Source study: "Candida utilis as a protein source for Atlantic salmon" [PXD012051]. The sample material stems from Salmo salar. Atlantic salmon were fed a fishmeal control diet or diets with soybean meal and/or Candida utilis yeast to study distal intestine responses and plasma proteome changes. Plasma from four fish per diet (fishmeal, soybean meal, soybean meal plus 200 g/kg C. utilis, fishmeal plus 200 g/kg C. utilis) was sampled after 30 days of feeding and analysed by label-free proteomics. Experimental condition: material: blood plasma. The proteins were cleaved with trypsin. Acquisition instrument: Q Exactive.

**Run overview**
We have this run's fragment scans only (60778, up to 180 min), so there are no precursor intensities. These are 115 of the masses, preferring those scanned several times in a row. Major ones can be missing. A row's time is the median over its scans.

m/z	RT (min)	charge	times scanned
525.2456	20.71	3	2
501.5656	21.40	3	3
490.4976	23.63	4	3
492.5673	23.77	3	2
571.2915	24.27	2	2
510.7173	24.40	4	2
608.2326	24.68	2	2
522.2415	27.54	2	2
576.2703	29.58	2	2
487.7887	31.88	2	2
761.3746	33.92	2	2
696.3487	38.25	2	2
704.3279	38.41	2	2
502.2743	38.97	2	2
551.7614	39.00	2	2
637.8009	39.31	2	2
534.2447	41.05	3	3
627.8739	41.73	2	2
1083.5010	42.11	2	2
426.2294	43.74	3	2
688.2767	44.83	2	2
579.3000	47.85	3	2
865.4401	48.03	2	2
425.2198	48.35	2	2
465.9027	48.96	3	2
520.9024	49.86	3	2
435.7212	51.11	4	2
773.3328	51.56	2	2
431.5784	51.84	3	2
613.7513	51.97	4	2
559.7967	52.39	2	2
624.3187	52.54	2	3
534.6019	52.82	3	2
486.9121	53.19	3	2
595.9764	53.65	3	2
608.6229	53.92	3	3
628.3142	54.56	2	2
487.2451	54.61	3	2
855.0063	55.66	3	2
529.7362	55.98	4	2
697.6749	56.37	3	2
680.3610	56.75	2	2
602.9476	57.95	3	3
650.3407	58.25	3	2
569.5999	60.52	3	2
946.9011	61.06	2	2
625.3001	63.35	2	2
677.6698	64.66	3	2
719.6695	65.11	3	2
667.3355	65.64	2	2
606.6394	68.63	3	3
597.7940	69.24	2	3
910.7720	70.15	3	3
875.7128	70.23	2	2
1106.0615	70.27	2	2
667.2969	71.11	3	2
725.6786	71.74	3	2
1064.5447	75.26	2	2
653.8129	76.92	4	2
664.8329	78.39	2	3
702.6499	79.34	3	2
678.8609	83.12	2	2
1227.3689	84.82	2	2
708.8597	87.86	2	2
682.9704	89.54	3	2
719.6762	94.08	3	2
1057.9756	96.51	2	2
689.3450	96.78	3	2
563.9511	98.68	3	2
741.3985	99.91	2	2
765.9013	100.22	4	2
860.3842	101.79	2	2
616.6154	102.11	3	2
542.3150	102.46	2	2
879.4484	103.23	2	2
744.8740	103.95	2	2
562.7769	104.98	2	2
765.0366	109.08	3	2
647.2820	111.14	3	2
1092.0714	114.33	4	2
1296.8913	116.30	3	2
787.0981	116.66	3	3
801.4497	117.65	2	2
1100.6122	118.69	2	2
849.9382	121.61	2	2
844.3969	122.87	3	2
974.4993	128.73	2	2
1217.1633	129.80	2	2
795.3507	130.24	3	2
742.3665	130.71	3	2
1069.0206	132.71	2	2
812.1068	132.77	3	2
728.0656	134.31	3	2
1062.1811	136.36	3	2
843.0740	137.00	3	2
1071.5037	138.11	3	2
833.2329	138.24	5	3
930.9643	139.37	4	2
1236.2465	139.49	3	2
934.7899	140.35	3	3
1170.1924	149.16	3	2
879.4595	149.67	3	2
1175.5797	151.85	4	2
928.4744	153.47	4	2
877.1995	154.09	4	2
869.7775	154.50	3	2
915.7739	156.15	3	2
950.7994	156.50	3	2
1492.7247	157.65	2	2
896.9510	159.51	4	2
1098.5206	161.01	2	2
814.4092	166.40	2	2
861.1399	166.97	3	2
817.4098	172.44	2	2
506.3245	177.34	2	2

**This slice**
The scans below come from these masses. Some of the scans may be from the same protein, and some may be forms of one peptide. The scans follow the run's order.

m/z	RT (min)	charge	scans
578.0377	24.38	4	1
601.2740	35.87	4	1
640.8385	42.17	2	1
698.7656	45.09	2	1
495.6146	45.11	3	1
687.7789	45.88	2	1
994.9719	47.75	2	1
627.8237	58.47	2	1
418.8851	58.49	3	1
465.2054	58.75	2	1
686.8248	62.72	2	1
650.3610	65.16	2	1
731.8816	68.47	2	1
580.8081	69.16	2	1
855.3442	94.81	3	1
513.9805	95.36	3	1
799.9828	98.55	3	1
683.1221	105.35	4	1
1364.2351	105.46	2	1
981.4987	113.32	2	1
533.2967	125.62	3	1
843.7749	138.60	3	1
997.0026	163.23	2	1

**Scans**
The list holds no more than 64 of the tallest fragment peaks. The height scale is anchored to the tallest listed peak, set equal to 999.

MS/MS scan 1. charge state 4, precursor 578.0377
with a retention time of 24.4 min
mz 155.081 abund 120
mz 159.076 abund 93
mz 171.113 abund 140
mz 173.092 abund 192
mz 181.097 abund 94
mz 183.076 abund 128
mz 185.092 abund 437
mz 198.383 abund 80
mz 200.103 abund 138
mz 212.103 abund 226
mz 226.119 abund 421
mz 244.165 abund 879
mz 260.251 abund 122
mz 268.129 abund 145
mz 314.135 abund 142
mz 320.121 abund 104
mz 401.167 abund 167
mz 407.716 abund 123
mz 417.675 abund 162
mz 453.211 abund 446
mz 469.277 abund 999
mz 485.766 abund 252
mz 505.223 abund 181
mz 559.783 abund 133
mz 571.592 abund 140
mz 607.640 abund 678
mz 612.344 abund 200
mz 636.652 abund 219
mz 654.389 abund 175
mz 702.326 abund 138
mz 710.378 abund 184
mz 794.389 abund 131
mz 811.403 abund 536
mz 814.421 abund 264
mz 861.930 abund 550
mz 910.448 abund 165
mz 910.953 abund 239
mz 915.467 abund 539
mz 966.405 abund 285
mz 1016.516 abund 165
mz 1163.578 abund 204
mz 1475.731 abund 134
Fragment matches:
155.08	TA-H2O internal
159.08	AS internal
173.09	TA internal
185.09	SP internal
212.10	b(2)-H2O
226.12	PQ internal
244.17	y(2)
314.14	b(3)-NH3
401.17	PTSD internal
407.72	y(7)^2+
469.28	y(4)
654.39	y(6)
710.38	y(12)^2+
811.40	y(14)^2+
814.42	y(7)
861.93	y(15)^2+
910.45	y(16)^2+
910.95	y(16)^2+ M+1
915.47	y(8)
1016.52	y(9)
1163.58	y(10)
Peptide call: QTTASPTSDKQFTTC(+57.02)GKPQPK isolated at M+1
Reliability: 0.99
Other possibilities: nothing close
Source protein: trypsin (habp2, A0A1S3N3C0)

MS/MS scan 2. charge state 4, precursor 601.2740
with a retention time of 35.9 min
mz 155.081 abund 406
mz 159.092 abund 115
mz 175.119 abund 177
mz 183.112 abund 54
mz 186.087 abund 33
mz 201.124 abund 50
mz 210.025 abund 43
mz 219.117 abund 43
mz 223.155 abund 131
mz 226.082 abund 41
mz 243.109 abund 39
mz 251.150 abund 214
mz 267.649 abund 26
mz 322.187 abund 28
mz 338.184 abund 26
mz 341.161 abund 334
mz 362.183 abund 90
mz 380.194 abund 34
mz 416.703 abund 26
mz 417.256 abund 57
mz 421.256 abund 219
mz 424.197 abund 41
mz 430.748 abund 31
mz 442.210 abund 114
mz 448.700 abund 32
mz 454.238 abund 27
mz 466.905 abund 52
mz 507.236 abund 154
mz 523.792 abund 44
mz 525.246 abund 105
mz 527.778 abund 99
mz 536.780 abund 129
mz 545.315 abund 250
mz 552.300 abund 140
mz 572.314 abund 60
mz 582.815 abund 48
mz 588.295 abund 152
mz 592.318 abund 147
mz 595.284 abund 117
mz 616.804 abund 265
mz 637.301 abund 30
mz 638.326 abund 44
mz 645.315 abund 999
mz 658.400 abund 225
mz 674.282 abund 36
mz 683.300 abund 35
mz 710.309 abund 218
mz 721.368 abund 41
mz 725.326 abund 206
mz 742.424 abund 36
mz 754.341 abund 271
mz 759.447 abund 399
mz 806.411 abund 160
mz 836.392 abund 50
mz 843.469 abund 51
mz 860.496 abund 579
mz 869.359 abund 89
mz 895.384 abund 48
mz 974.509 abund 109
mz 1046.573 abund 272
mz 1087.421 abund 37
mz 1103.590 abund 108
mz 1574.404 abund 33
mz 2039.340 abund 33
Fragment matches: -
Peptide call: not identified

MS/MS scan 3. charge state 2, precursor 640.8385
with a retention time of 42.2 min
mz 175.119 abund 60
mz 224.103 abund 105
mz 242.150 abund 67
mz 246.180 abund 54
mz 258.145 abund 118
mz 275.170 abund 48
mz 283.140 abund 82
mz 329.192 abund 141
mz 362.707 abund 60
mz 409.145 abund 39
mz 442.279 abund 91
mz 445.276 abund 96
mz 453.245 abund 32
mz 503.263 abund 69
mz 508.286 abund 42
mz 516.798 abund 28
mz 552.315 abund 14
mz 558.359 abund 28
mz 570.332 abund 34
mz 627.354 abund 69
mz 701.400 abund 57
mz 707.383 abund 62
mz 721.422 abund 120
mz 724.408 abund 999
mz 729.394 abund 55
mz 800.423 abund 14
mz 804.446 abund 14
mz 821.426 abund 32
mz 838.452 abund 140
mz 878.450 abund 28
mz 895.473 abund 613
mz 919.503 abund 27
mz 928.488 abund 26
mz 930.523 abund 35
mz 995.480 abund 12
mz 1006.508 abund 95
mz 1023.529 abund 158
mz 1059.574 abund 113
Fragment matches:
175.12	y(1)
242.15	LQ internal
258.15	b(3)
283.14	PGQ internal
329.19	y(3)
362.71	y(7)^2+
442.28	y(4)
453.25	PGQLG internal
570.33	y(5)
627.35	y(6)
707.38	y(7)-NH3
724.41	y(7)
821.43	y(8)-NH3
838.45	y(8)
878.45	y(9)-NH3
895.47	y(9)
1006.51	y(10)-NH3
1023.53	y(10)
Peptide call: SGLQGNPGQLGPR
Reliability: 0.99
Other possibilities: nothing close
Source protein: Complement C1q subcomponent subunit B (C1QB, C0HBS7)

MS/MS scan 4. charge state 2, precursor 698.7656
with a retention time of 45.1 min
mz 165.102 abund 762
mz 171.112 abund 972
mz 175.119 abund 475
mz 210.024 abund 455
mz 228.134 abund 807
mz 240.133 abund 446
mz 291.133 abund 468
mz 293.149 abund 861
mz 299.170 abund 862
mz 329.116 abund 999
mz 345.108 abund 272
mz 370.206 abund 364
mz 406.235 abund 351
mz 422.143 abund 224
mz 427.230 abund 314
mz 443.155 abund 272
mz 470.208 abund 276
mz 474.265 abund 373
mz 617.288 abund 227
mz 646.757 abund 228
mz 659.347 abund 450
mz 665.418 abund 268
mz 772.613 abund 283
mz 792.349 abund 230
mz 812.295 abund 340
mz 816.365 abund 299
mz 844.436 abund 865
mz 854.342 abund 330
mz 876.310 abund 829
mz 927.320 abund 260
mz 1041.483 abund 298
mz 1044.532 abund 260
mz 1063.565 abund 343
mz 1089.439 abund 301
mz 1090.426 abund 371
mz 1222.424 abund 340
Fragment matches:
293.15	y(2)-NH3
422.14	b(3)
470.21	y(3)
812.30	b(7)
876.31	y(7)
927.32	b(8)
1089.44	y(9)
Peptide call: FC(+57.02)NVGPDDC(+57.02)YK and a sodium ion in place of a proton (+21.982 Da), position not fixed by the fragments
Reliability: 0.90
Other possibilities: nothing close
Source protein: trypsin (habp2, A0A1S3N3C0)

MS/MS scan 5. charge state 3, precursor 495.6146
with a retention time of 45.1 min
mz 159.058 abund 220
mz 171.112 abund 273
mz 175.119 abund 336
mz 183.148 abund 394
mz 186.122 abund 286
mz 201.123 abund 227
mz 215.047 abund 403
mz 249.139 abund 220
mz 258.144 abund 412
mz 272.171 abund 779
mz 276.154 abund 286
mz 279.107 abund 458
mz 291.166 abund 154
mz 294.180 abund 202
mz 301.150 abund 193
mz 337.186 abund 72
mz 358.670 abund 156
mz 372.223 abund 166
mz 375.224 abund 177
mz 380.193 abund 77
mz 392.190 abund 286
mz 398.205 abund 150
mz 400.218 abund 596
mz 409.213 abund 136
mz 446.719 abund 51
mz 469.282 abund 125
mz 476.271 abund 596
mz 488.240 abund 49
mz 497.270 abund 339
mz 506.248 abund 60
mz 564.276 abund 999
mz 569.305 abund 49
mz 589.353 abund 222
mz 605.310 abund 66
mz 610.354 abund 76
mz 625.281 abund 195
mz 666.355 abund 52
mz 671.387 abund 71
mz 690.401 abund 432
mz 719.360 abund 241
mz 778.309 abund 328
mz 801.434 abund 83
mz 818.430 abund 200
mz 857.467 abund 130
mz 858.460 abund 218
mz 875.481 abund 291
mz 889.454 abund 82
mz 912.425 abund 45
Fragment matches:
186.12	b(2)
249.14	b(5)^2+
258.14	y(2)-H2O
276.15	y(2)
301.15	b(3)
372.22	a(4)
375.22	y(3)
400.22	b(4)
476.27	y(4)
497.27	b(5)
589.35	y(5)
610.35	b(6)
690.40	y(6)
801.43	y(7)-NH3
857.47	y(8)-H2O
858.46	y(8)-NH3
875.48	y(8)
Peptide call: GKDVPIGQTITVEK
Reliability: 0.99
Other possibilities: nothing close
Source protein: trypsin (habp2, A0A1S3N3C0)

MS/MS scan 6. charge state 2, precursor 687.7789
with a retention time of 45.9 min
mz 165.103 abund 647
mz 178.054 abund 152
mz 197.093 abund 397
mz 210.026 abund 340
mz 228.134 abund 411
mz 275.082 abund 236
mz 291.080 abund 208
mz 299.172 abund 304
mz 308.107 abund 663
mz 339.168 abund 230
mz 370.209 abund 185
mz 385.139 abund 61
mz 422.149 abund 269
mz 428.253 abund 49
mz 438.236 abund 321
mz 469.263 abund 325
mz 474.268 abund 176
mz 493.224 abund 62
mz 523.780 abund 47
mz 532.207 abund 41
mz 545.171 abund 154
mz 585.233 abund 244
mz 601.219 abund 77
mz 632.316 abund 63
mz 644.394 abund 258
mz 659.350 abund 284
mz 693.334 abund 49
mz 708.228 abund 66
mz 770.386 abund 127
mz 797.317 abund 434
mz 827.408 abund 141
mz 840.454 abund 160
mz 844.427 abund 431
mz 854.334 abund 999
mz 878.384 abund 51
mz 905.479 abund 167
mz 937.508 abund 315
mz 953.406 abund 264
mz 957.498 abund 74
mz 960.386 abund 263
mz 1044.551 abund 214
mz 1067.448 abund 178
Compared with scan 4, the neutral mass is about 21.97 Da lighter. The peaks in common include that scan's b(3). Moved by the same mass: that scan's y(7) to 854.33, y(9) to 1067.45.
Fragment matches:
308.11	b(2)
385.14	GPDD internal
422.15	b(3)
585.23	y(4)
797.32	y(6)
854.33	y(7)
953.41	y(8)
1067.45	y(9)
Peptide call: FC(+57.02)NVGPDDC(+57.02)YK
Reliability: 0.99
Other possibilities: nothing close
Source protein: trypsin (habp2, A0A1S3N3C0)

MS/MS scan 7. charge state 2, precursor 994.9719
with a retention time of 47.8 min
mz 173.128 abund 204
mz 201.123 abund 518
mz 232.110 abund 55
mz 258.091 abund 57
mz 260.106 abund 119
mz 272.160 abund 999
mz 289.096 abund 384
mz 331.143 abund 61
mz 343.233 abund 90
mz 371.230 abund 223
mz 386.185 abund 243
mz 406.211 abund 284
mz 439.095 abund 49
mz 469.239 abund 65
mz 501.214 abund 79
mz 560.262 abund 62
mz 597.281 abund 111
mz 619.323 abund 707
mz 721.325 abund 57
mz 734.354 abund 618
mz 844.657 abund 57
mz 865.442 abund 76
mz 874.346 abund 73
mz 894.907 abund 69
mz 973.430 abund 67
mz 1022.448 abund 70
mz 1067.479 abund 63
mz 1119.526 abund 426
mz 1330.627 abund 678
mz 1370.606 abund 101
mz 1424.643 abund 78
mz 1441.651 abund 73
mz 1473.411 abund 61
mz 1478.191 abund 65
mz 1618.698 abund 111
Fragment matches:
173.13	a(2)
201.12	b(2)
232.11	VC(+57.02)-CO internal
258.09	PC(+57.02) internal
260.11	VC(+57.02) internal
272.16	b(3)
289.10	C(+57.02)Q internal
331.14	AVC(+57.02) internal
343.23	a(4)
371.23	b(4)
386.19	PC(+57.02)K internal
406.21	y(3)
501.21	PC(+57.02)KN(+0.98) internal
560.26	y(10)^2+
597.28	PNPC(+57.02)K internal
619.32	y(6)
721.33	y(13)-NH3^2+
734.35	y(7)
894.91	y(16)^2+
1119.53	y(10)
1330.63	y(12)
1370.61	b(12)
1441.65	y(13)-NH3
1618.70	y(14)
Peptide call: SLAVC(+57.02)QPNPC(+57.02)KN(+0.98)GGVC(+57.02)VK
Reliability: 0.90
Other possibilities: nothing close
Source protein: trypsin (habp2, A0A1S3N3C0)

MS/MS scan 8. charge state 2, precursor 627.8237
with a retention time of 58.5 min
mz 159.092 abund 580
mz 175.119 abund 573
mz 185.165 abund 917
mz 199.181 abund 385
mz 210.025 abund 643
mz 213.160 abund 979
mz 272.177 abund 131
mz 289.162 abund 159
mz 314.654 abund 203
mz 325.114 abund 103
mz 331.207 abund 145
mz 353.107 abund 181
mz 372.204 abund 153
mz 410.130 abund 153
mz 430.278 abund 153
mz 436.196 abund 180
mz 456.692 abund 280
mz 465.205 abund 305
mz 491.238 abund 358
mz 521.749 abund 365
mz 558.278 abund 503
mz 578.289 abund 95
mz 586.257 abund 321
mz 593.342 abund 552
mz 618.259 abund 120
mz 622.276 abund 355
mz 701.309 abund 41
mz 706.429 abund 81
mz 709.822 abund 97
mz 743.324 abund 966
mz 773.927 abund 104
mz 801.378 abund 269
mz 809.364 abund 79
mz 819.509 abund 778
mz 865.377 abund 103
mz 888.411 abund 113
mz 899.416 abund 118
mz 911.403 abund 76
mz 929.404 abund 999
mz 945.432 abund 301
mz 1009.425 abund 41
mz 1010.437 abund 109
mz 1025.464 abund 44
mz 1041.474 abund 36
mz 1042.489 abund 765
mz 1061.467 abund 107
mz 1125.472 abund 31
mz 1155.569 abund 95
Fragment matches:
159.09	W immonium
175.12	y(1)
185.17	a(2)
213.16	b(2)
314.65	y(5)^2+
331.21	y(3)
456.69	y(7)-NH3^2+
465.21	y(7)^2+
491.24	y(4)
521.75	y(8)^2+
578.29	y(9)^2+
743.32	y(6)
929.40	y(7)
1025.46	y(8)-NH3
1042.49	y(8)
1155.57	y(9)
Peptide call: VLLWDHC(+57.02)GVR
Reliability: 0.99
Other possibilities: nothing close
Source protein: trypsin (habp2, A0A1S3N3C0)
Further peaks fit a co-eluting peptide: QDGSGWWM(+15.99)NR (2+, m/z 626.76): y(2) 289.16, y(3) 436.20, y(4) 622.28, y(6) 865.38, y(8) 1009.43

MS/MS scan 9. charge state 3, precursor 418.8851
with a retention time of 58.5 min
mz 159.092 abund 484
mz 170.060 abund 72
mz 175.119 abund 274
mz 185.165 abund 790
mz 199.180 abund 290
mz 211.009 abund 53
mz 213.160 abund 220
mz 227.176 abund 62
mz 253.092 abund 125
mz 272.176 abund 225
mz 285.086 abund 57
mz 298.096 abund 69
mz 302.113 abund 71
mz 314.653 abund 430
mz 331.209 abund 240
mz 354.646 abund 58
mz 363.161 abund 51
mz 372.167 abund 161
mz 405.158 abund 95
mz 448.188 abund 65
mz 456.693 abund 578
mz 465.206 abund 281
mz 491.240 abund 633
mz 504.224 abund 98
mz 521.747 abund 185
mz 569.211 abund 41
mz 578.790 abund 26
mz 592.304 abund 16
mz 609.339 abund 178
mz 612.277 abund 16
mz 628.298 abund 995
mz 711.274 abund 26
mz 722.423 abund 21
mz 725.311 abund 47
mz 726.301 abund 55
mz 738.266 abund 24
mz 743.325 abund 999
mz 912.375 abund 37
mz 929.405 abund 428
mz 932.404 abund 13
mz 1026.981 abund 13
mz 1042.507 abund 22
Same neutral mass as scan 8, in a different charge state and at about the same time. The peaks in common include that scan's y(1), y(3), y(4), y(5)^2+, y(6), y(7), y(7)^2+ and y(8)^2+.
Fragment matches:
159.09	W immonium
175.12	y(1)
185.17	a(2)
199.18	LL-CO internal
213.16	b(2)
227.18	LL internal
253.09	DH internal
298.10	HC(+57.02) internal
302.11	WD internal
314.65	y(5)^2+
331.21	y(3)
363.16	y(6)-H2O^2+
372.17	y(6)^2+
456.69	y(7)-NH3^2+
465.21	y(7)^2+
491.24	y(4)
521.75	y(8)^2+
609.34	b(5)-H2O
628.30	y(5)
725.31	y(6)-H2O
726.30	y(6)-NH3
743.33	y(6)
912.38	y(7)-NH3
929.41	y(7)
Peptide call: VLLWDHC(+57.02)GVR
Reliability: 0.99
Other possibilities: nothing close
Source protein: trypsin (habp2, A0A1S3N3C0)

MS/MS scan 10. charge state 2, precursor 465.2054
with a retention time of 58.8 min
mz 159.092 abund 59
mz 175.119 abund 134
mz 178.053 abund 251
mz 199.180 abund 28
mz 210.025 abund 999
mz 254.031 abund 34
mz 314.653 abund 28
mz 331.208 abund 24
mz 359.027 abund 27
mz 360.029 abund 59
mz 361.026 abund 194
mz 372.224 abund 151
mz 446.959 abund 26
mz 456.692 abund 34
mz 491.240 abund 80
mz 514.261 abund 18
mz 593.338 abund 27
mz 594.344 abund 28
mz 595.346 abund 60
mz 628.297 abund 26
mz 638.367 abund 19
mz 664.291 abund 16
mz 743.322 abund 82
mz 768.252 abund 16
Against scan 8, the neutral mass is about 325.24 Da lighter. Shared peaks include that scan's y(1), y(3), y(4), y(5)^2+ and y(6).
Fragment matches:
159.09	W immonium
175.12	y(1)
314.65	y(5)^2+
331.21	y(3)
456.69	parent-NH3^2+
491.24	y(4)
628.30	y(5)
743.32	y(6)
Peptide call: WDHC(+57.02)GVR
Reliability: 0.99
Other possibilities: nothing close
Source protein: trypsin (habp2, A0A1S3N3C0)

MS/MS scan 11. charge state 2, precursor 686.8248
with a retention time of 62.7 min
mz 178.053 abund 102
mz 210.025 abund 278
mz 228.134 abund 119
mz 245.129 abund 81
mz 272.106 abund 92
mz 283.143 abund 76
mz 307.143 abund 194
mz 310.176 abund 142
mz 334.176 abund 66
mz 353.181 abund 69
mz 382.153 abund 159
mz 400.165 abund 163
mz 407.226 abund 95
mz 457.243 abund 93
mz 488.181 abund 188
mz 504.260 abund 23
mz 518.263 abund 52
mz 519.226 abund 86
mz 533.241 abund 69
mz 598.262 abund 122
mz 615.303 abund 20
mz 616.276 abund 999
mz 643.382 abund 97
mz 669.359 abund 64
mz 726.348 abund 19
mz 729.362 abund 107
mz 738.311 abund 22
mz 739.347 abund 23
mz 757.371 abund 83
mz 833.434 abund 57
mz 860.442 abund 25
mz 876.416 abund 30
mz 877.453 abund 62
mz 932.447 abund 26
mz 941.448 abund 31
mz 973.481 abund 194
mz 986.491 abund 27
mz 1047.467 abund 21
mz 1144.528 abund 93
Fragment matches:
245.13	PF internal
272.11	b(2)
307.14	y(2)
382.15	b(3)-H2O
400.17	b(3)
519.23	y(4)
598.26	y(5)-H2O
616.28	y(5)
729.36	y(6)
757.37	b(6)
973.48	y(8)
Peptide call: C(+39.99)KQPFLPPDC(+57.02)K
Reliability: 0.75
Other possibilities: something unlisted, probability 0.25
Source protein: trypsin (habp2, A0A1S3N3C0), if the peptide is right

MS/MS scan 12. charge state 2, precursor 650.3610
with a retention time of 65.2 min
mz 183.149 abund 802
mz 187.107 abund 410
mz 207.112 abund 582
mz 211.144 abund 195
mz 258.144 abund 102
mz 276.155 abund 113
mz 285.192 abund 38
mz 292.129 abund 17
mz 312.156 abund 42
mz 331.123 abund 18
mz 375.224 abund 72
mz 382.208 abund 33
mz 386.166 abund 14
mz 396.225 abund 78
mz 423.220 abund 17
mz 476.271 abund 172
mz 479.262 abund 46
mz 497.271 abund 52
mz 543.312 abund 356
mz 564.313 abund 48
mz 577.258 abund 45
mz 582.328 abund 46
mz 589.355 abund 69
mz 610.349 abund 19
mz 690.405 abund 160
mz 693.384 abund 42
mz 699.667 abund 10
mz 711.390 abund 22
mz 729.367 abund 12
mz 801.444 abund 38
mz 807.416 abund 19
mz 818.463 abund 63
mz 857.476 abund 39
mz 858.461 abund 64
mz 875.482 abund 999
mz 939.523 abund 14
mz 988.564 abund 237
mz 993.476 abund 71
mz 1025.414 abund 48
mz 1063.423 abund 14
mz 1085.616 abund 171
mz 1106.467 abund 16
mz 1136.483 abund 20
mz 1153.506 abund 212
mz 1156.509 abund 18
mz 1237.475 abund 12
Against scan 5, this peptide measures about 185.11 Da lighter. The peaks in common include that scan's y(2), y(3), y(4), y(5), y(6) and y(8). Shifted by that mass: scan 5's b(5) to 312.16 (b(3) here).
Fragment matches:
183.15	PI-CO internal
187.11	a(2)
211.14	PI internal
258.14	y(2)-H2O
276.16	y(2)
312.16	b(3)
375.22	y(3)
396.23	PIGQ internal
476.27	y(4)
497.27	PIGQT internal
543.31	y(10)^2+
589.36	y(5)
690.41	y(6)
801.44	y(7)-NH3
807.42	b(8)-NH3
818.46	y(7)
857.48	y(8)-H2O
858.46	y(8)-NH3
875.48	y(8)
988.56	y(9)
1085.62	y(10)
Peptide call: DVPIGQTITVEK
Reliability: 0.99
Other possibilities: nothing close
Source protein: trypsin (habp2, A0A1S3N3C0)

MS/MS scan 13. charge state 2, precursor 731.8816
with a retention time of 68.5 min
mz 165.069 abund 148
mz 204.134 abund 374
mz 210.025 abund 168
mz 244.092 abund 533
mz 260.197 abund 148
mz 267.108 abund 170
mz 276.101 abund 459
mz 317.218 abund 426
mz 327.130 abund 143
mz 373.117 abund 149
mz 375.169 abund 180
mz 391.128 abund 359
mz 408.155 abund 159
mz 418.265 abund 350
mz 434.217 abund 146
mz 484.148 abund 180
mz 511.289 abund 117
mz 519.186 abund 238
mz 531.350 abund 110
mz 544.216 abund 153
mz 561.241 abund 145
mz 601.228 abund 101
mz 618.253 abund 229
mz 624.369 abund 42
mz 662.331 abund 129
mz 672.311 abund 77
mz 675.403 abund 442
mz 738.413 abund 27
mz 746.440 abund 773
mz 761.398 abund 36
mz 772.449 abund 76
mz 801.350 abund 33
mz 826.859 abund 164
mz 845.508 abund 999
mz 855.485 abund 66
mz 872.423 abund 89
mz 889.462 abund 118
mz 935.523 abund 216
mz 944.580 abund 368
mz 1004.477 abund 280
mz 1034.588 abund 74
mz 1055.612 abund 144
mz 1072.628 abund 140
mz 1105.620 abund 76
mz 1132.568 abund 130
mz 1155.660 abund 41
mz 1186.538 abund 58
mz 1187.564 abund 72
Fragment matches:
204.13	y(2)
244.09	b(2)
276.10	QM(+15.99) internal
317.22	y(3)
327.13	b(3)-CH4SO
373.12	b(3)-H2O
375.17	M(+15.99)QV internal
391.13	b(3)
418.27	y(4)
519.19	b(4)
531.35	y(5)
601.23	b(5)-NH3
618.25	b(5)
675.40	y(7)
746.44	y(8)
845.51	y(9)
944.58	y(10)
1055.61	y(11)-NH3
1072.63	y(11)
Peptide call: DQM(+15.99)QVVAGSLTLGK
Reliability: 0.99
Other possibilities: nothing close
Source protein: trypsin (habp2, A0A1S3N3C0)
Further peaks fit a co-eluting peptide: HENYKETSTAVYNDIAVLK (3+, m/z 732.37): y(2) 260.20, b(2) 267.11, b(4) 544.22, b(5) 672.31, b(6) 801.35, y(8) 935.52, y(9) 1034.59, y(10) 1105.62

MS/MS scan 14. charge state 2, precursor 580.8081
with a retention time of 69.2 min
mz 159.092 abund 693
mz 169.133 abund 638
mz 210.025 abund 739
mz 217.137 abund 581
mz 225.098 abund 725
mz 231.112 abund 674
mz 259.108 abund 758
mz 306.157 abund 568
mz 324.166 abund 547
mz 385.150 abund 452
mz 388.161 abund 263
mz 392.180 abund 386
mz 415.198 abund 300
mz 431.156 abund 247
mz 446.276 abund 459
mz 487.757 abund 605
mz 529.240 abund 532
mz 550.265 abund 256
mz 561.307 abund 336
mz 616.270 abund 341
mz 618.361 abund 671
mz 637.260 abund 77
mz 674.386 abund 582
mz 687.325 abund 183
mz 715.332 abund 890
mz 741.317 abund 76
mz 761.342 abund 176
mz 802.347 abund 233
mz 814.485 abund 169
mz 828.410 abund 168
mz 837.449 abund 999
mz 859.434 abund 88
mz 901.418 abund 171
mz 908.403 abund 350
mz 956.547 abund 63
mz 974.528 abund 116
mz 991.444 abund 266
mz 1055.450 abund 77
Fragment matches:
159.09	W immonium
306.16	b(3)-H2O
324.17	b(3)
388.16	SHY internal
392.18	YLD internal
415.20	LDW internal
446.28	y(3)
487.76	y(7)^2+
529.24	HYLD internal
561.31	y(4)
674.39	y(5)
715.33	b(6)
837.45	y(6)
901.42	b(7)
Peptide call: VSHYLDWIK
Reliability: 0.99
Other possibilities: nothing close
Source protein: trypsin (habp2, A0A1S3N3C0)

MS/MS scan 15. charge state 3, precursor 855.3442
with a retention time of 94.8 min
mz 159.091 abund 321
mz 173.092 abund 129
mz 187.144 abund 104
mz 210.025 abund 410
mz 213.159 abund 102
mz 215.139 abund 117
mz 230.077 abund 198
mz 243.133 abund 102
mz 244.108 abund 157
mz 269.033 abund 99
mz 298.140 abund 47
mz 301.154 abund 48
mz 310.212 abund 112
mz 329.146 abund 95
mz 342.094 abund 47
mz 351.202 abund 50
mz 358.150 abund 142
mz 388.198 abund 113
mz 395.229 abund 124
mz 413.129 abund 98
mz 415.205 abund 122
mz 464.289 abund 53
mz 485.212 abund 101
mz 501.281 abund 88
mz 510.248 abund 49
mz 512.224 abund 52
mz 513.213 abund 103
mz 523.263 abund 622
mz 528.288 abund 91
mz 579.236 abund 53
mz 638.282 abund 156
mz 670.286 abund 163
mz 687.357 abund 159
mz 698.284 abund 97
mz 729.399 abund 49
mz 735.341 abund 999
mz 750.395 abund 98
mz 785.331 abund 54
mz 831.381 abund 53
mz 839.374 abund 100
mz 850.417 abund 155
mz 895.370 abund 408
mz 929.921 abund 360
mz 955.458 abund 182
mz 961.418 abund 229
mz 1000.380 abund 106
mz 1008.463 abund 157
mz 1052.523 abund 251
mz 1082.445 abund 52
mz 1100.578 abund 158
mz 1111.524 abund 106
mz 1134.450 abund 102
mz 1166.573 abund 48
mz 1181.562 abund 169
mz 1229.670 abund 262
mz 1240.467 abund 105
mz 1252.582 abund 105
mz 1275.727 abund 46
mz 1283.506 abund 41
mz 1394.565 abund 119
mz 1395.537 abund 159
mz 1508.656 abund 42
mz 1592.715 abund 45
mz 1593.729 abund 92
Fragment matches:
230.08	b(3)
329.15	b(4)
523.26	y(5)
638.28	y(6)
735.34	y(7)
831.38	b(8)
895.37	y(8)
1008.46	y(9)
1134.45	b(11)
1283.51	y(11)
Peptide call: N(+0.98)GGVC(+57.02)VKDGMDFDC(+57.02)LC(+57.02)PDGFSGR
Reliability: 0.90
Other possibilities: nothing close
Source protein: trypsin (habp2, A0A1S3N3C0)

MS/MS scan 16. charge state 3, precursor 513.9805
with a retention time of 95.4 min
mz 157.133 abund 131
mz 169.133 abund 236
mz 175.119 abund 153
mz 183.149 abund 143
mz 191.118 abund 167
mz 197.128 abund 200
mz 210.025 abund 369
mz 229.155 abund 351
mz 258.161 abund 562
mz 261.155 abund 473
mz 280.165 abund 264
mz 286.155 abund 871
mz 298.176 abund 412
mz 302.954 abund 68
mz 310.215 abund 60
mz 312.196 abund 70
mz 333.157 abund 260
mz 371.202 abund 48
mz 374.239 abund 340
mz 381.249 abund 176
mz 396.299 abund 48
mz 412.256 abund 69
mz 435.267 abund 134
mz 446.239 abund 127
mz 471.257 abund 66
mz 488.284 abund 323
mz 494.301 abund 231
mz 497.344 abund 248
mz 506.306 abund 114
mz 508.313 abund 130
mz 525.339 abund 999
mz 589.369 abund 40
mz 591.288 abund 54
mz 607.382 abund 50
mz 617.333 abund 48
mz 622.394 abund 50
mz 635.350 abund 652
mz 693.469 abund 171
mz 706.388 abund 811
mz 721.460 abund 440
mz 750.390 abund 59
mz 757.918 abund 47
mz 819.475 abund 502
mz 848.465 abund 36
Fragment matches:
169.13	VP-CO internal
197.13	VP internal
261.16	y(3)
280.17	PSL-H2O internal
298.18	PSL internal
310.22	LPV internal
333.16	AFN internal
374.24	y(4)
381.25	PVIA internal
412.26	b(4)
446.24	IAFN internal
471.26	y(5)-NH3
488.28	y(5)
494.30	PSLPV internal
497.34	a(5)
525.34	b(5)
607.38	PSLPVI internal
622.39	b(6)
635.35	y(6)
693.47	a(7)
706.39	y(7)
721.46	b(7)
819.48	y(8)
Peptide call: KVPSLPVIAFNLGGK
Reliability: 0.99
Other possibilities: nothing close
Source protein: Cathepsin D (CATD, B5X234)

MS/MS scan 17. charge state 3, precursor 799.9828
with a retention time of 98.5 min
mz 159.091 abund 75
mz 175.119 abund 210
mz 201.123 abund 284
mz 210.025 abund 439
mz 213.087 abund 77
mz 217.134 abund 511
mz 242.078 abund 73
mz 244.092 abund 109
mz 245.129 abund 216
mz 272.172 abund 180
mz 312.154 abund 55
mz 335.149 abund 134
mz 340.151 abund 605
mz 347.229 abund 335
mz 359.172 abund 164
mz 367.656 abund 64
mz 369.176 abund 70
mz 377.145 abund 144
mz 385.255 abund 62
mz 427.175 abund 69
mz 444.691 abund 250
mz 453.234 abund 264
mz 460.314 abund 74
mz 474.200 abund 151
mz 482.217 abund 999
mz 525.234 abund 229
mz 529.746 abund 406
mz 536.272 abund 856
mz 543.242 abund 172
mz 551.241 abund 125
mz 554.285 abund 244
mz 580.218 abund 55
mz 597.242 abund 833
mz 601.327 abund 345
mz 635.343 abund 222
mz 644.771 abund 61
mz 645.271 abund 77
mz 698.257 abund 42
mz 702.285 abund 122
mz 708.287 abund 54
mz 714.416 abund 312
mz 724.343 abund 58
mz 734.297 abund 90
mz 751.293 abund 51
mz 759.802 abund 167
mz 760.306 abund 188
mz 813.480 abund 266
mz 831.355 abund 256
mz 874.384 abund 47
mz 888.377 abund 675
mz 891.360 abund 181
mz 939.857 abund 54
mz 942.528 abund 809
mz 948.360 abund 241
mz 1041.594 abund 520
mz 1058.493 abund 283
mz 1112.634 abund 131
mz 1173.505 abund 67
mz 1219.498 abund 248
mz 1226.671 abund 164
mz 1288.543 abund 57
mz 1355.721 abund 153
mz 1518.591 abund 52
Fragment matches:
175.12	y(1)
242.08	b(3)-H2O
335.15	y(2)
359.17	PFN internal
367.66	y(5)^2+
377.15	FND internal
444.69	y(7)^2+
474.20	DPFN internal
482.22	y(3)
529.75	y(9)^2+
580.22	y(4)-NH3
597.24	y(4)
644.77	y(11)^2+
645.27	y(11)^2+ M+1
702.29	y(12)^2+
734.30	y(5)
751.29	y(13)-NH3^2+
759.80	y(13)^2+
760.31	y(13)^2+ M+1
831.36	y(6)
888.38	y(7)
1058.49	y(9)
1173.51	y(10)
1288.54	y(11)
1518.59	y(13)
Peptide call: GSDPFNDFDDDDGLGPHN(+0.98)FC(+57.02)R
Reliability: 0.99
Other possibilities: nothing close
Source protein: trypsin (habp2, A0A1S3N3C0)

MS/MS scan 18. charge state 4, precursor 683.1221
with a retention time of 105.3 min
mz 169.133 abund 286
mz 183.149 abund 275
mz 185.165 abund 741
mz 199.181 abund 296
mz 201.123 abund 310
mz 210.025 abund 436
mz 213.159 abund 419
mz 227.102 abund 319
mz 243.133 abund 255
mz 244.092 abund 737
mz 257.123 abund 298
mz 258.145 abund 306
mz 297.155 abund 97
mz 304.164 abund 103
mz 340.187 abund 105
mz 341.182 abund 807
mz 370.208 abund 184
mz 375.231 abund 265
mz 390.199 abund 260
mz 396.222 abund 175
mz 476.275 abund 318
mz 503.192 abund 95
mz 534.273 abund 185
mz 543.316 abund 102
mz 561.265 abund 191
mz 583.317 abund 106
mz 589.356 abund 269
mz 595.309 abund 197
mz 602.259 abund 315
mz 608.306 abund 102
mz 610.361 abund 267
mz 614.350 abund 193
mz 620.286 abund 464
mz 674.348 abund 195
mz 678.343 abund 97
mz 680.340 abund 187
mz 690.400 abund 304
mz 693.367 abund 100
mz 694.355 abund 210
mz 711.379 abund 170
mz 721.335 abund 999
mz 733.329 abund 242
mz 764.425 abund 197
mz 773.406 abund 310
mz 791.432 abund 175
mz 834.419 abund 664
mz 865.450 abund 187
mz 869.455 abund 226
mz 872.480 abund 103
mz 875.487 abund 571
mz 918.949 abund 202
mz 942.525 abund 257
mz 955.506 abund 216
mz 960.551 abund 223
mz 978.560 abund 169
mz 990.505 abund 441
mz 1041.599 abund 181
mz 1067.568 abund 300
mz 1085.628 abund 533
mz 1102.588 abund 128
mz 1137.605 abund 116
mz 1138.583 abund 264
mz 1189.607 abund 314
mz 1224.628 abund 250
Fragment matches:
244.09	b(2)
258.15	y(2)-H2O
375.23	y(3)
396.22	PIGQ internal
476.28	y(4)
503.19	b(4)
543.32	y(10)^2+
589.36	y(5)
602.26	b(5)
610.36	PIGQTI internal
690.40	y(6)
875.49	y(8)
955.51	b(19)^2+
978.56	y(19)^2+
1085.63	y(10)
Peptide call: DQMQVVAGSLTLGKDVPIGQTITVEK isolated at M+2
Reliability: 0.90
Other possibilities: nothing close
Source protein: trypsin (habp2, A0A1S3N3C0)

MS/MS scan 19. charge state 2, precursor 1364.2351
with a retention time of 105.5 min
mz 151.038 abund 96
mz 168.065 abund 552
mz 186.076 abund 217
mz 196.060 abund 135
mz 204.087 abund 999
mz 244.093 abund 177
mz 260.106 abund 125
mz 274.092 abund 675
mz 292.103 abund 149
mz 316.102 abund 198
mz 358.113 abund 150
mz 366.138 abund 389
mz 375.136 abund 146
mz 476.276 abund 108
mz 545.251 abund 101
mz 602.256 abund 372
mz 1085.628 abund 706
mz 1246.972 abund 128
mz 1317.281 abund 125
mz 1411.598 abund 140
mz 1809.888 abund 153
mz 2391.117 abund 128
Fragment matches:
244.09	b(2)
358.11	b(3)-NH3
375.14	b(3)
476.28	y(4)
602.26	b(5)
1085.63	y(10)
Peptide call: DQMQVVAGSLTLGKDVPIGQTITVEK
Reliability: 0.60
Other possibilities: something unlisted, probability 0.40
Source protein: trypsin (habp2, A0A1S3N3C0), if the peptide is right

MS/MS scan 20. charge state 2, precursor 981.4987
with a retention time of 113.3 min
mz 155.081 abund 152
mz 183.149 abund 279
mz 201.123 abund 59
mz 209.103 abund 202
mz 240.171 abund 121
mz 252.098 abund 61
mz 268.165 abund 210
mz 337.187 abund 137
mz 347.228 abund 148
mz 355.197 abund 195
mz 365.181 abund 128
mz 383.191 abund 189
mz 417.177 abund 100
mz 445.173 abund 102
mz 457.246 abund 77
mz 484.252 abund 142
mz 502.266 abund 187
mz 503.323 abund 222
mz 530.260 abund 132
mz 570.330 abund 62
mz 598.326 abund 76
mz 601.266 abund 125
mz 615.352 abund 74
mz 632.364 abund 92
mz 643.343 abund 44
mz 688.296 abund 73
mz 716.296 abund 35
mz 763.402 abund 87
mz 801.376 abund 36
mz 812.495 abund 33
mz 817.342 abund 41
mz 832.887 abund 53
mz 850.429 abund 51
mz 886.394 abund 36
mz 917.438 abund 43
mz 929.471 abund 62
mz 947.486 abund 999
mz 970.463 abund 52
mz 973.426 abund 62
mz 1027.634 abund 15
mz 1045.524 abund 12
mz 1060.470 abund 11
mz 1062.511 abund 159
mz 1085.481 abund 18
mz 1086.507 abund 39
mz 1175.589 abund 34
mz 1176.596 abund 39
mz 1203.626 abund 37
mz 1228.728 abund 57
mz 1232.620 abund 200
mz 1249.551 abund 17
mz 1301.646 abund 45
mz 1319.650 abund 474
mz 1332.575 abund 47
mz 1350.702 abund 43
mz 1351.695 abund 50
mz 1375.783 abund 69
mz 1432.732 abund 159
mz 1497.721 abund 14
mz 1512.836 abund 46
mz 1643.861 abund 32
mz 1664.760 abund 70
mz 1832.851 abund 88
Fragment matches:
155.08	GP internal
201.12	IS internal
268.17	GPI internal
347.23	y(3)
383.19	DGPI internal
417.18	b(4)
445.17	PSME internal
502.27	a(5)
503.32	y(5)
530.26	b(5)
601.27	PSMEGV internal
615.35	a(6)
632.36	y(6)
643.34	b(6)
763.40	y(7)
850.43	y(8)
929.47	y(9)-H2O
947.49	y(9)
1062.51	y(10)
1175.59	y(11)
1176.60	y(11) M+1
1232.62	y(12)
1301.65	y(13)-H2O
1319.65	y(13)
1432.73	y(14)
Peptide call: FDGPIISGLDPSMEGVSLK
Reliability: 0.99
Other possibilities: nothing close
Source protein: Complement C1q subcomponent subunit B (C1QB, C0HBS7)

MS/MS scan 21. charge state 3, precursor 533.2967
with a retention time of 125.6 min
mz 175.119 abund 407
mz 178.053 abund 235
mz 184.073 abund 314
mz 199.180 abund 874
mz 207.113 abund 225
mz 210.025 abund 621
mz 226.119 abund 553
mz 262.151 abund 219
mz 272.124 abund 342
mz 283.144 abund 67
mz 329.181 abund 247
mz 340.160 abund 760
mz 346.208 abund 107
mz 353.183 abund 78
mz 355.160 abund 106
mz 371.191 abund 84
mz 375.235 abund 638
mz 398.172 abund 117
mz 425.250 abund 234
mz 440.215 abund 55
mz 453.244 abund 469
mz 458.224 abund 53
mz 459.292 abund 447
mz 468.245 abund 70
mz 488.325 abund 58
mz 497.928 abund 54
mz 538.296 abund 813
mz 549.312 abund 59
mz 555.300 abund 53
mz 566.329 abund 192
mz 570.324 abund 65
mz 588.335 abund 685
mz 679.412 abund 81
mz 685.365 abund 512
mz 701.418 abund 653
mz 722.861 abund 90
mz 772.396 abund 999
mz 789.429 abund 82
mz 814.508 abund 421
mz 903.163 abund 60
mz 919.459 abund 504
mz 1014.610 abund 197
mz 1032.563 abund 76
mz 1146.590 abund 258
Fragment matches:
175.12	y(1)
199.18	a(2)
226.12	PQ internal
262.15	y(2)
340.16	PQN internal
375.24	y(3)
398.17	SFY internal
453.24	LPQN internal
538.30	y(4)
566.33	b(5)
679.41	b(6)
685.37	y(5)
772.40	y(6)
919.46	y(7)
1146.59	y(9)
Peptide call: LLPQNIFSFYISR
Reliability: 0.99
Other possibilities: nothing close
Source protein: Cathepsin D (CATD, B5X234)

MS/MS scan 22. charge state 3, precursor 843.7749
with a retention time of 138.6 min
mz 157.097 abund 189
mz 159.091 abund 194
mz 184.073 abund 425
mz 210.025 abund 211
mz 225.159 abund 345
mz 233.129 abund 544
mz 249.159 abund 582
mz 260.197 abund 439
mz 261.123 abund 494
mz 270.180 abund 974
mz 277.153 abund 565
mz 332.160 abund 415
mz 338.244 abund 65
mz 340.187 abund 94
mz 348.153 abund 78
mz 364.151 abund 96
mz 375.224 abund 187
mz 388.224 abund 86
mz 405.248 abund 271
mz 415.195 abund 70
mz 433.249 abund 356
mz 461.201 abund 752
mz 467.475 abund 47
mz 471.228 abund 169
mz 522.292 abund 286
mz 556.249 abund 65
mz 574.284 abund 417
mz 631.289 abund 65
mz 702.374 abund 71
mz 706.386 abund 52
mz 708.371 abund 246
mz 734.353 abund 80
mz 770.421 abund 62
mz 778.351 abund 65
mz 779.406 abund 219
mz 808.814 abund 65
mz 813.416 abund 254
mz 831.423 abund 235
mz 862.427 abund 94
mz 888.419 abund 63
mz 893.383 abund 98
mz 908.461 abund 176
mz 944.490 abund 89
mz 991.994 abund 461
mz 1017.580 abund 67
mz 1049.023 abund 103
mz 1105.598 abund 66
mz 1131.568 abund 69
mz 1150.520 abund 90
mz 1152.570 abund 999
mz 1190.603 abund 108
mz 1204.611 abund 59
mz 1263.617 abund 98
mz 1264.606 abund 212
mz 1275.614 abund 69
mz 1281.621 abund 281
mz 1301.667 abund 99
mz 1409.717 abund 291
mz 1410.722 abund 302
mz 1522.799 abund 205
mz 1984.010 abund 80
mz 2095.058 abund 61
Fragment matches:
157.10	b(2)
159.09	W immonium
233.13	PY-CO internal
249.16	IY-CO internal
260.20	y(2)
261.12	PY internal
270.18	b(3)
277.15	IY internal
332.16	PYA internal
348.15	FEA internal
364.15	YAE internal
375.22	y(3)
405.25	a(4)
433.25	b(4)
461.20	PYAE internal
522.29	y(4)
574.28	PYAEI internal
631.29	PFEAW internal
708.37	y(5)
778.35	PFEAWF internal
779.41	y(6)
908.46	y(7)
991.99	y(16)^2+
1152.57	y(9)
1263.62	y(10)-H2O
1264.61	y(10)-NH3
1281.62	y(10)
1409.72	y(11)
1410.72	y(11) M+1
1522.80	y(12)
Peptide call: GVIYLPYAEIKEPFEAWFDLK isolated at M+1
Reliability: 0.99
Other possibilities: nothing close
Source protein: Digestive cysteine proteinase 1 (CYSP2, B5X4D9)

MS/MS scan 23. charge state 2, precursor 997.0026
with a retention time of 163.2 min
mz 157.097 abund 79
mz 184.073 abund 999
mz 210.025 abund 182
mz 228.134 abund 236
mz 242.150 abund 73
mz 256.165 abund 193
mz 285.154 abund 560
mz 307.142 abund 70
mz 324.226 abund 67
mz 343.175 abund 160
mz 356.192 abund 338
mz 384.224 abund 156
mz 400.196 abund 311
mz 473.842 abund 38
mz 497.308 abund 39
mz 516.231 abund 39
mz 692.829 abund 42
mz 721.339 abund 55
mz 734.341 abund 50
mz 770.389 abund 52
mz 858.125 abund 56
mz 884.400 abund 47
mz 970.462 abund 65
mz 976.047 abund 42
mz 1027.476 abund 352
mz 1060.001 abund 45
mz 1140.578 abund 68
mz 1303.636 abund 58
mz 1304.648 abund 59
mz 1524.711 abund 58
Fragment matches:
228.13	b(2)
242.15	IGA internal
285.15	b(3)
307.14	y(2)
324.23	LPL internal
356.19	b(4)
721.34	y(5)
884.40	y(6)
1524.71	y(12)
Peptide call: (+43.01)-AIGALPLLMGEYWIDC(+57.02)K
Reliability: 0.40
Other possibilities: something unlisted, probability 0.60
Source protein: Cathepsin D (CATD, B5X234), if the peptide is right

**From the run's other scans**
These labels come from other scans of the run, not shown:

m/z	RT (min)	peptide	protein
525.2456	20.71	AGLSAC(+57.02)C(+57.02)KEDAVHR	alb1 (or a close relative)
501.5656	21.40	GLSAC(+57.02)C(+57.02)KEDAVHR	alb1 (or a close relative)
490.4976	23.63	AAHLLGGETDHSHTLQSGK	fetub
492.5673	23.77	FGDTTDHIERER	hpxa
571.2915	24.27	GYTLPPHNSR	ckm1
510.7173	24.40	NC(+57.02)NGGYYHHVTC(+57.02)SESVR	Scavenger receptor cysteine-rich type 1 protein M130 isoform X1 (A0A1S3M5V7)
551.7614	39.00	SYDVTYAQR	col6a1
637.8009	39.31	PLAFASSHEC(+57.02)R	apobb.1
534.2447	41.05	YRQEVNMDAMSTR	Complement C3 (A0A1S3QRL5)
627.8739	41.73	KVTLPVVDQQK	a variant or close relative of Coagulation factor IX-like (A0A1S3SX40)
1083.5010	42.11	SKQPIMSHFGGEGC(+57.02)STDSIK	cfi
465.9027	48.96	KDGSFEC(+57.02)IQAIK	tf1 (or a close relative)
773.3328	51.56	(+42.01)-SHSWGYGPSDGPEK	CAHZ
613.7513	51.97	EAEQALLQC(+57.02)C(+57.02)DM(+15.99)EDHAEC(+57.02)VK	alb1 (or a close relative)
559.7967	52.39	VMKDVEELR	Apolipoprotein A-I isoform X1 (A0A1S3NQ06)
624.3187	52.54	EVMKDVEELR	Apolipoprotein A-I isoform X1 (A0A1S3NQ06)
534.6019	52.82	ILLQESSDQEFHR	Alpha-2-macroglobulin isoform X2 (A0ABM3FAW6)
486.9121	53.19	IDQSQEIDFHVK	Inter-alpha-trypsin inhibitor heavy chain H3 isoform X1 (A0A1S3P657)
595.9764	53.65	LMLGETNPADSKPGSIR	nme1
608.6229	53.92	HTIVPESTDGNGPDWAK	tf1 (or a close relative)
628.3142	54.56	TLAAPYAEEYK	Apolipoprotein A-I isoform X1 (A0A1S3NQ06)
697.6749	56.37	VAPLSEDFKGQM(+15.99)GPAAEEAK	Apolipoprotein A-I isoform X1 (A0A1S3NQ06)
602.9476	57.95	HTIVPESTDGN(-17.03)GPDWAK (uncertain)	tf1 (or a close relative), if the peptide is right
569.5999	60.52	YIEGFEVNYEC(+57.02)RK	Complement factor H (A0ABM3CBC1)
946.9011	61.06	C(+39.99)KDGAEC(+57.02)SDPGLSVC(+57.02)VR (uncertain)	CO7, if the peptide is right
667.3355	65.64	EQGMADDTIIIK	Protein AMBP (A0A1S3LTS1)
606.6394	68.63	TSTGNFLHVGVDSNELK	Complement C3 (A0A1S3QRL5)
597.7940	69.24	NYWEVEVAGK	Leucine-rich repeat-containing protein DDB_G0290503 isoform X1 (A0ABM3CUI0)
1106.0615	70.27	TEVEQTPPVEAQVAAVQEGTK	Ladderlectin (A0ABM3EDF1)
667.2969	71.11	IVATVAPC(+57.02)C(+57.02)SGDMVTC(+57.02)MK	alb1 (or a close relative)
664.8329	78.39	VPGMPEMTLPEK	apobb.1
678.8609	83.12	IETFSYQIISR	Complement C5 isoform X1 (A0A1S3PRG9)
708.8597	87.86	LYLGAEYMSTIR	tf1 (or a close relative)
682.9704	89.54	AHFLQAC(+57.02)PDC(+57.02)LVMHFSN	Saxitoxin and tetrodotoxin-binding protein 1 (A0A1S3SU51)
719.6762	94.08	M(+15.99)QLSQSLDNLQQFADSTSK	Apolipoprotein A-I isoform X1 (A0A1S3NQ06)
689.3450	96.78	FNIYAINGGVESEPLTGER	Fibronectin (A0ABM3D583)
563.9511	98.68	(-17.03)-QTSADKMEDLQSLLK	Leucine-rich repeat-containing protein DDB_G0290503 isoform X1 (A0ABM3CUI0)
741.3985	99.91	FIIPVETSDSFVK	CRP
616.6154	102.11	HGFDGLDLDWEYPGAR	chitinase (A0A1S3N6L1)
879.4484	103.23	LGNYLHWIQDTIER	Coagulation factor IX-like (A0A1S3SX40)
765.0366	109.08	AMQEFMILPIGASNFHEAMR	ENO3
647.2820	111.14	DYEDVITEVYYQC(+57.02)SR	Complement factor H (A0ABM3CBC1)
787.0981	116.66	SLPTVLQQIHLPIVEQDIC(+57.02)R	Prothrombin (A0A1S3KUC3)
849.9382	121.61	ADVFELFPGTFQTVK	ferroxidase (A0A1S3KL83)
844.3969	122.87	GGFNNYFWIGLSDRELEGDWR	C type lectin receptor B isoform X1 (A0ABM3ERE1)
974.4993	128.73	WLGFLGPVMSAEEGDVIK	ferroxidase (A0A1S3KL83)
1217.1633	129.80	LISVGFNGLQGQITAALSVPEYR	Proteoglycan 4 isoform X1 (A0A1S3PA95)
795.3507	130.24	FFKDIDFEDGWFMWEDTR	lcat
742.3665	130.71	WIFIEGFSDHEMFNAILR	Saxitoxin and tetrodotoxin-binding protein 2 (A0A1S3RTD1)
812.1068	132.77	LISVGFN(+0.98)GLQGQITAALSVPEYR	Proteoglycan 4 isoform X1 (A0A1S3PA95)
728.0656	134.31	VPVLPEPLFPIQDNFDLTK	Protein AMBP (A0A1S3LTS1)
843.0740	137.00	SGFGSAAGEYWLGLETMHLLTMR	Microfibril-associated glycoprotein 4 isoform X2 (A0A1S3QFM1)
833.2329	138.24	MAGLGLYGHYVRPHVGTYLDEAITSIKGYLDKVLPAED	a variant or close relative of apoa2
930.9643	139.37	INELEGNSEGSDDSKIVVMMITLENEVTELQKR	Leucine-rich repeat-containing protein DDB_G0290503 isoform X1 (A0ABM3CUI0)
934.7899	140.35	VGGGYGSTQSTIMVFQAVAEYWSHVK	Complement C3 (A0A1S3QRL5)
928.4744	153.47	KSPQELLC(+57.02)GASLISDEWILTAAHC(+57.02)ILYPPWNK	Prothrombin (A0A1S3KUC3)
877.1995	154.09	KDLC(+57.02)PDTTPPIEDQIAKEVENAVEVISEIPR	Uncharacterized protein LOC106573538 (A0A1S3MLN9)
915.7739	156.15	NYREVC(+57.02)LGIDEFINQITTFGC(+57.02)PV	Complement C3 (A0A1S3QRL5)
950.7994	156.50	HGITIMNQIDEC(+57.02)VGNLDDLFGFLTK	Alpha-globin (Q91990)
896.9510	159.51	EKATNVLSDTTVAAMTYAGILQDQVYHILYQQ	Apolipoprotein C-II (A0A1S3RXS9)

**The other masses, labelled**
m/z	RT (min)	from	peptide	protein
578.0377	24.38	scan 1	QTTASPTSDKQFTTC(+57.02)GKPQPK isolated at M+1	habp2
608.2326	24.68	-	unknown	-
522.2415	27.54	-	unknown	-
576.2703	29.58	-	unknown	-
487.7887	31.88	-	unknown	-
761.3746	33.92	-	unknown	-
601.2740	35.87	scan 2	unknown	-
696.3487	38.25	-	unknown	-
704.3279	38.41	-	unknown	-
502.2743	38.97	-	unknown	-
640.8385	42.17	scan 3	SGLQGNPGQLGPR	C1QB
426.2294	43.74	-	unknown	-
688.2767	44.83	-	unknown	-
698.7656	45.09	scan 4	FC(+57.02)NVGPDDC(+57.02)YK, carrying a sodium ion in place of a proton (+21.982 Da) at an undetermined site	habp2
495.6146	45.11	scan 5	GKDVPIGQTITVEK	habp2
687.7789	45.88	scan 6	FC(+57.02)NVGPDDC(+57.02)YK	habp2
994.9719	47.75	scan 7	SLAVC(+57.02)QPNPC(+57.02)KN(+0.98)GGVC(+57.02)VK	habp2
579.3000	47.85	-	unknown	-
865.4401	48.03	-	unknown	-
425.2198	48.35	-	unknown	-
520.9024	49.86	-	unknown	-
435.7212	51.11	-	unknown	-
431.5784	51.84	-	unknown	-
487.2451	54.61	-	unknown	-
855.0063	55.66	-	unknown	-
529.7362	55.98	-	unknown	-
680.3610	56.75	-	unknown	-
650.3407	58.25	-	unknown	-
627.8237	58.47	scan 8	VLLWDHC(+57.02)GVR	habp2
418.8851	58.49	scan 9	VLLWDHC(+57.02)GVR	habp2
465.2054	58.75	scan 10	WDHC(+57.02)GVR	habp2
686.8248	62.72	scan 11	C(+39.99)KQPFLPPDC(+57.02)K (uncertain)	habp2, if the peptide is right
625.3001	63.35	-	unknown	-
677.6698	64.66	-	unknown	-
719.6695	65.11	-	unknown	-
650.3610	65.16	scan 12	DVPIGQTITVEK	habp2
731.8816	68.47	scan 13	DQM(+15.99)QVVAGSLTLGK	habp2
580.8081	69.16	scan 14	VSHYLDWIK	habp2
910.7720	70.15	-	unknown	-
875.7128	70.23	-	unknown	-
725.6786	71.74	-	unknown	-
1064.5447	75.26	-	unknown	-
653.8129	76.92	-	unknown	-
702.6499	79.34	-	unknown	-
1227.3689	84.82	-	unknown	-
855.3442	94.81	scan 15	N(+0.98)GGVC(+57.02)VKDGMDFDC(+57.02)LC(+57.02)PDGFSGR	habp2
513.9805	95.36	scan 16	KVPSLPVIAFNLGGK	CATD
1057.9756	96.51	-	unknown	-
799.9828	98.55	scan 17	GSDPFNDFDDDDGLGPHN(+0.98)FC(+57.02)R	habp2
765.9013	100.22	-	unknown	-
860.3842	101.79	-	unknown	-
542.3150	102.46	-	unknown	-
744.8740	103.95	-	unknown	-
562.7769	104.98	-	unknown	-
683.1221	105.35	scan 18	DQMQVVAGSLTLGKDVPIGQTITVEK isolated at M+2	habp2
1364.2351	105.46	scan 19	DQMQVVAGSLTLGKDVPIGQTITVEK (uncertain)	habp2, if the peptide is right
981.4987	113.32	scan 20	FDGPIISGLDPSMEGVSLK	C1QB
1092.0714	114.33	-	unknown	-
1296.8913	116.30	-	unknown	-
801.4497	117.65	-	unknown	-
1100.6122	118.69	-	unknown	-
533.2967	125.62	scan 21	LLPQNIFSFYISR	CATD
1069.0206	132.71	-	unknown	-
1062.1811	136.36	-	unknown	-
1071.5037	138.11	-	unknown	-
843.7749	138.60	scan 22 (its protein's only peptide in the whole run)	GVIYLPYAEIKEPFEAWFDLK isolated at M+1	CYSP2 (rests on one peptide)
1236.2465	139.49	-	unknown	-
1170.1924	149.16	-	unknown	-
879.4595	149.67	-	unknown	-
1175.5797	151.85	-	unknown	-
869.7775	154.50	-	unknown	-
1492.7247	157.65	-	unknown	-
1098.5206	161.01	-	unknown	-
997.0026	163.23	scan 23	(+43.01)-AIGALPLLMGEYWIDC(+57.02)K (only a guess)	CATD, if the peptide is right
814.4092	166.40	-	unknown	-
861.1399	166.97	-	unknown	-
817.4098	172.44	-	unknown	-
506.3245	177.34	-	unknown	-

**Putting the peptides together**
- Scans 1, 4, 5, 6, 7, 8, 9, 10, 12, 13, 14, 15, 17 and 18: 12 peptides of trypsin (habp2, A0A1S3N3C0). These scans cover residues 156-200, 233-253, 270-279, 354-374, 433-458 and 609-617 of its 623 residues. Scans 11 and 19 may belong here too.
- Scans 3 and 20: 2 peptides of Complement C1q subcomponent subunit B (C1QB, C0HBS7). These scans cover residues 86-98 and 139-157 of its 249 residues.
- Scans 16 and 21: 2 peptides of Cathepsin D (CATD, B5X234). These scans cover residues 215-227 and 323-337 of its 402 residues. Scan 23 may belong here too.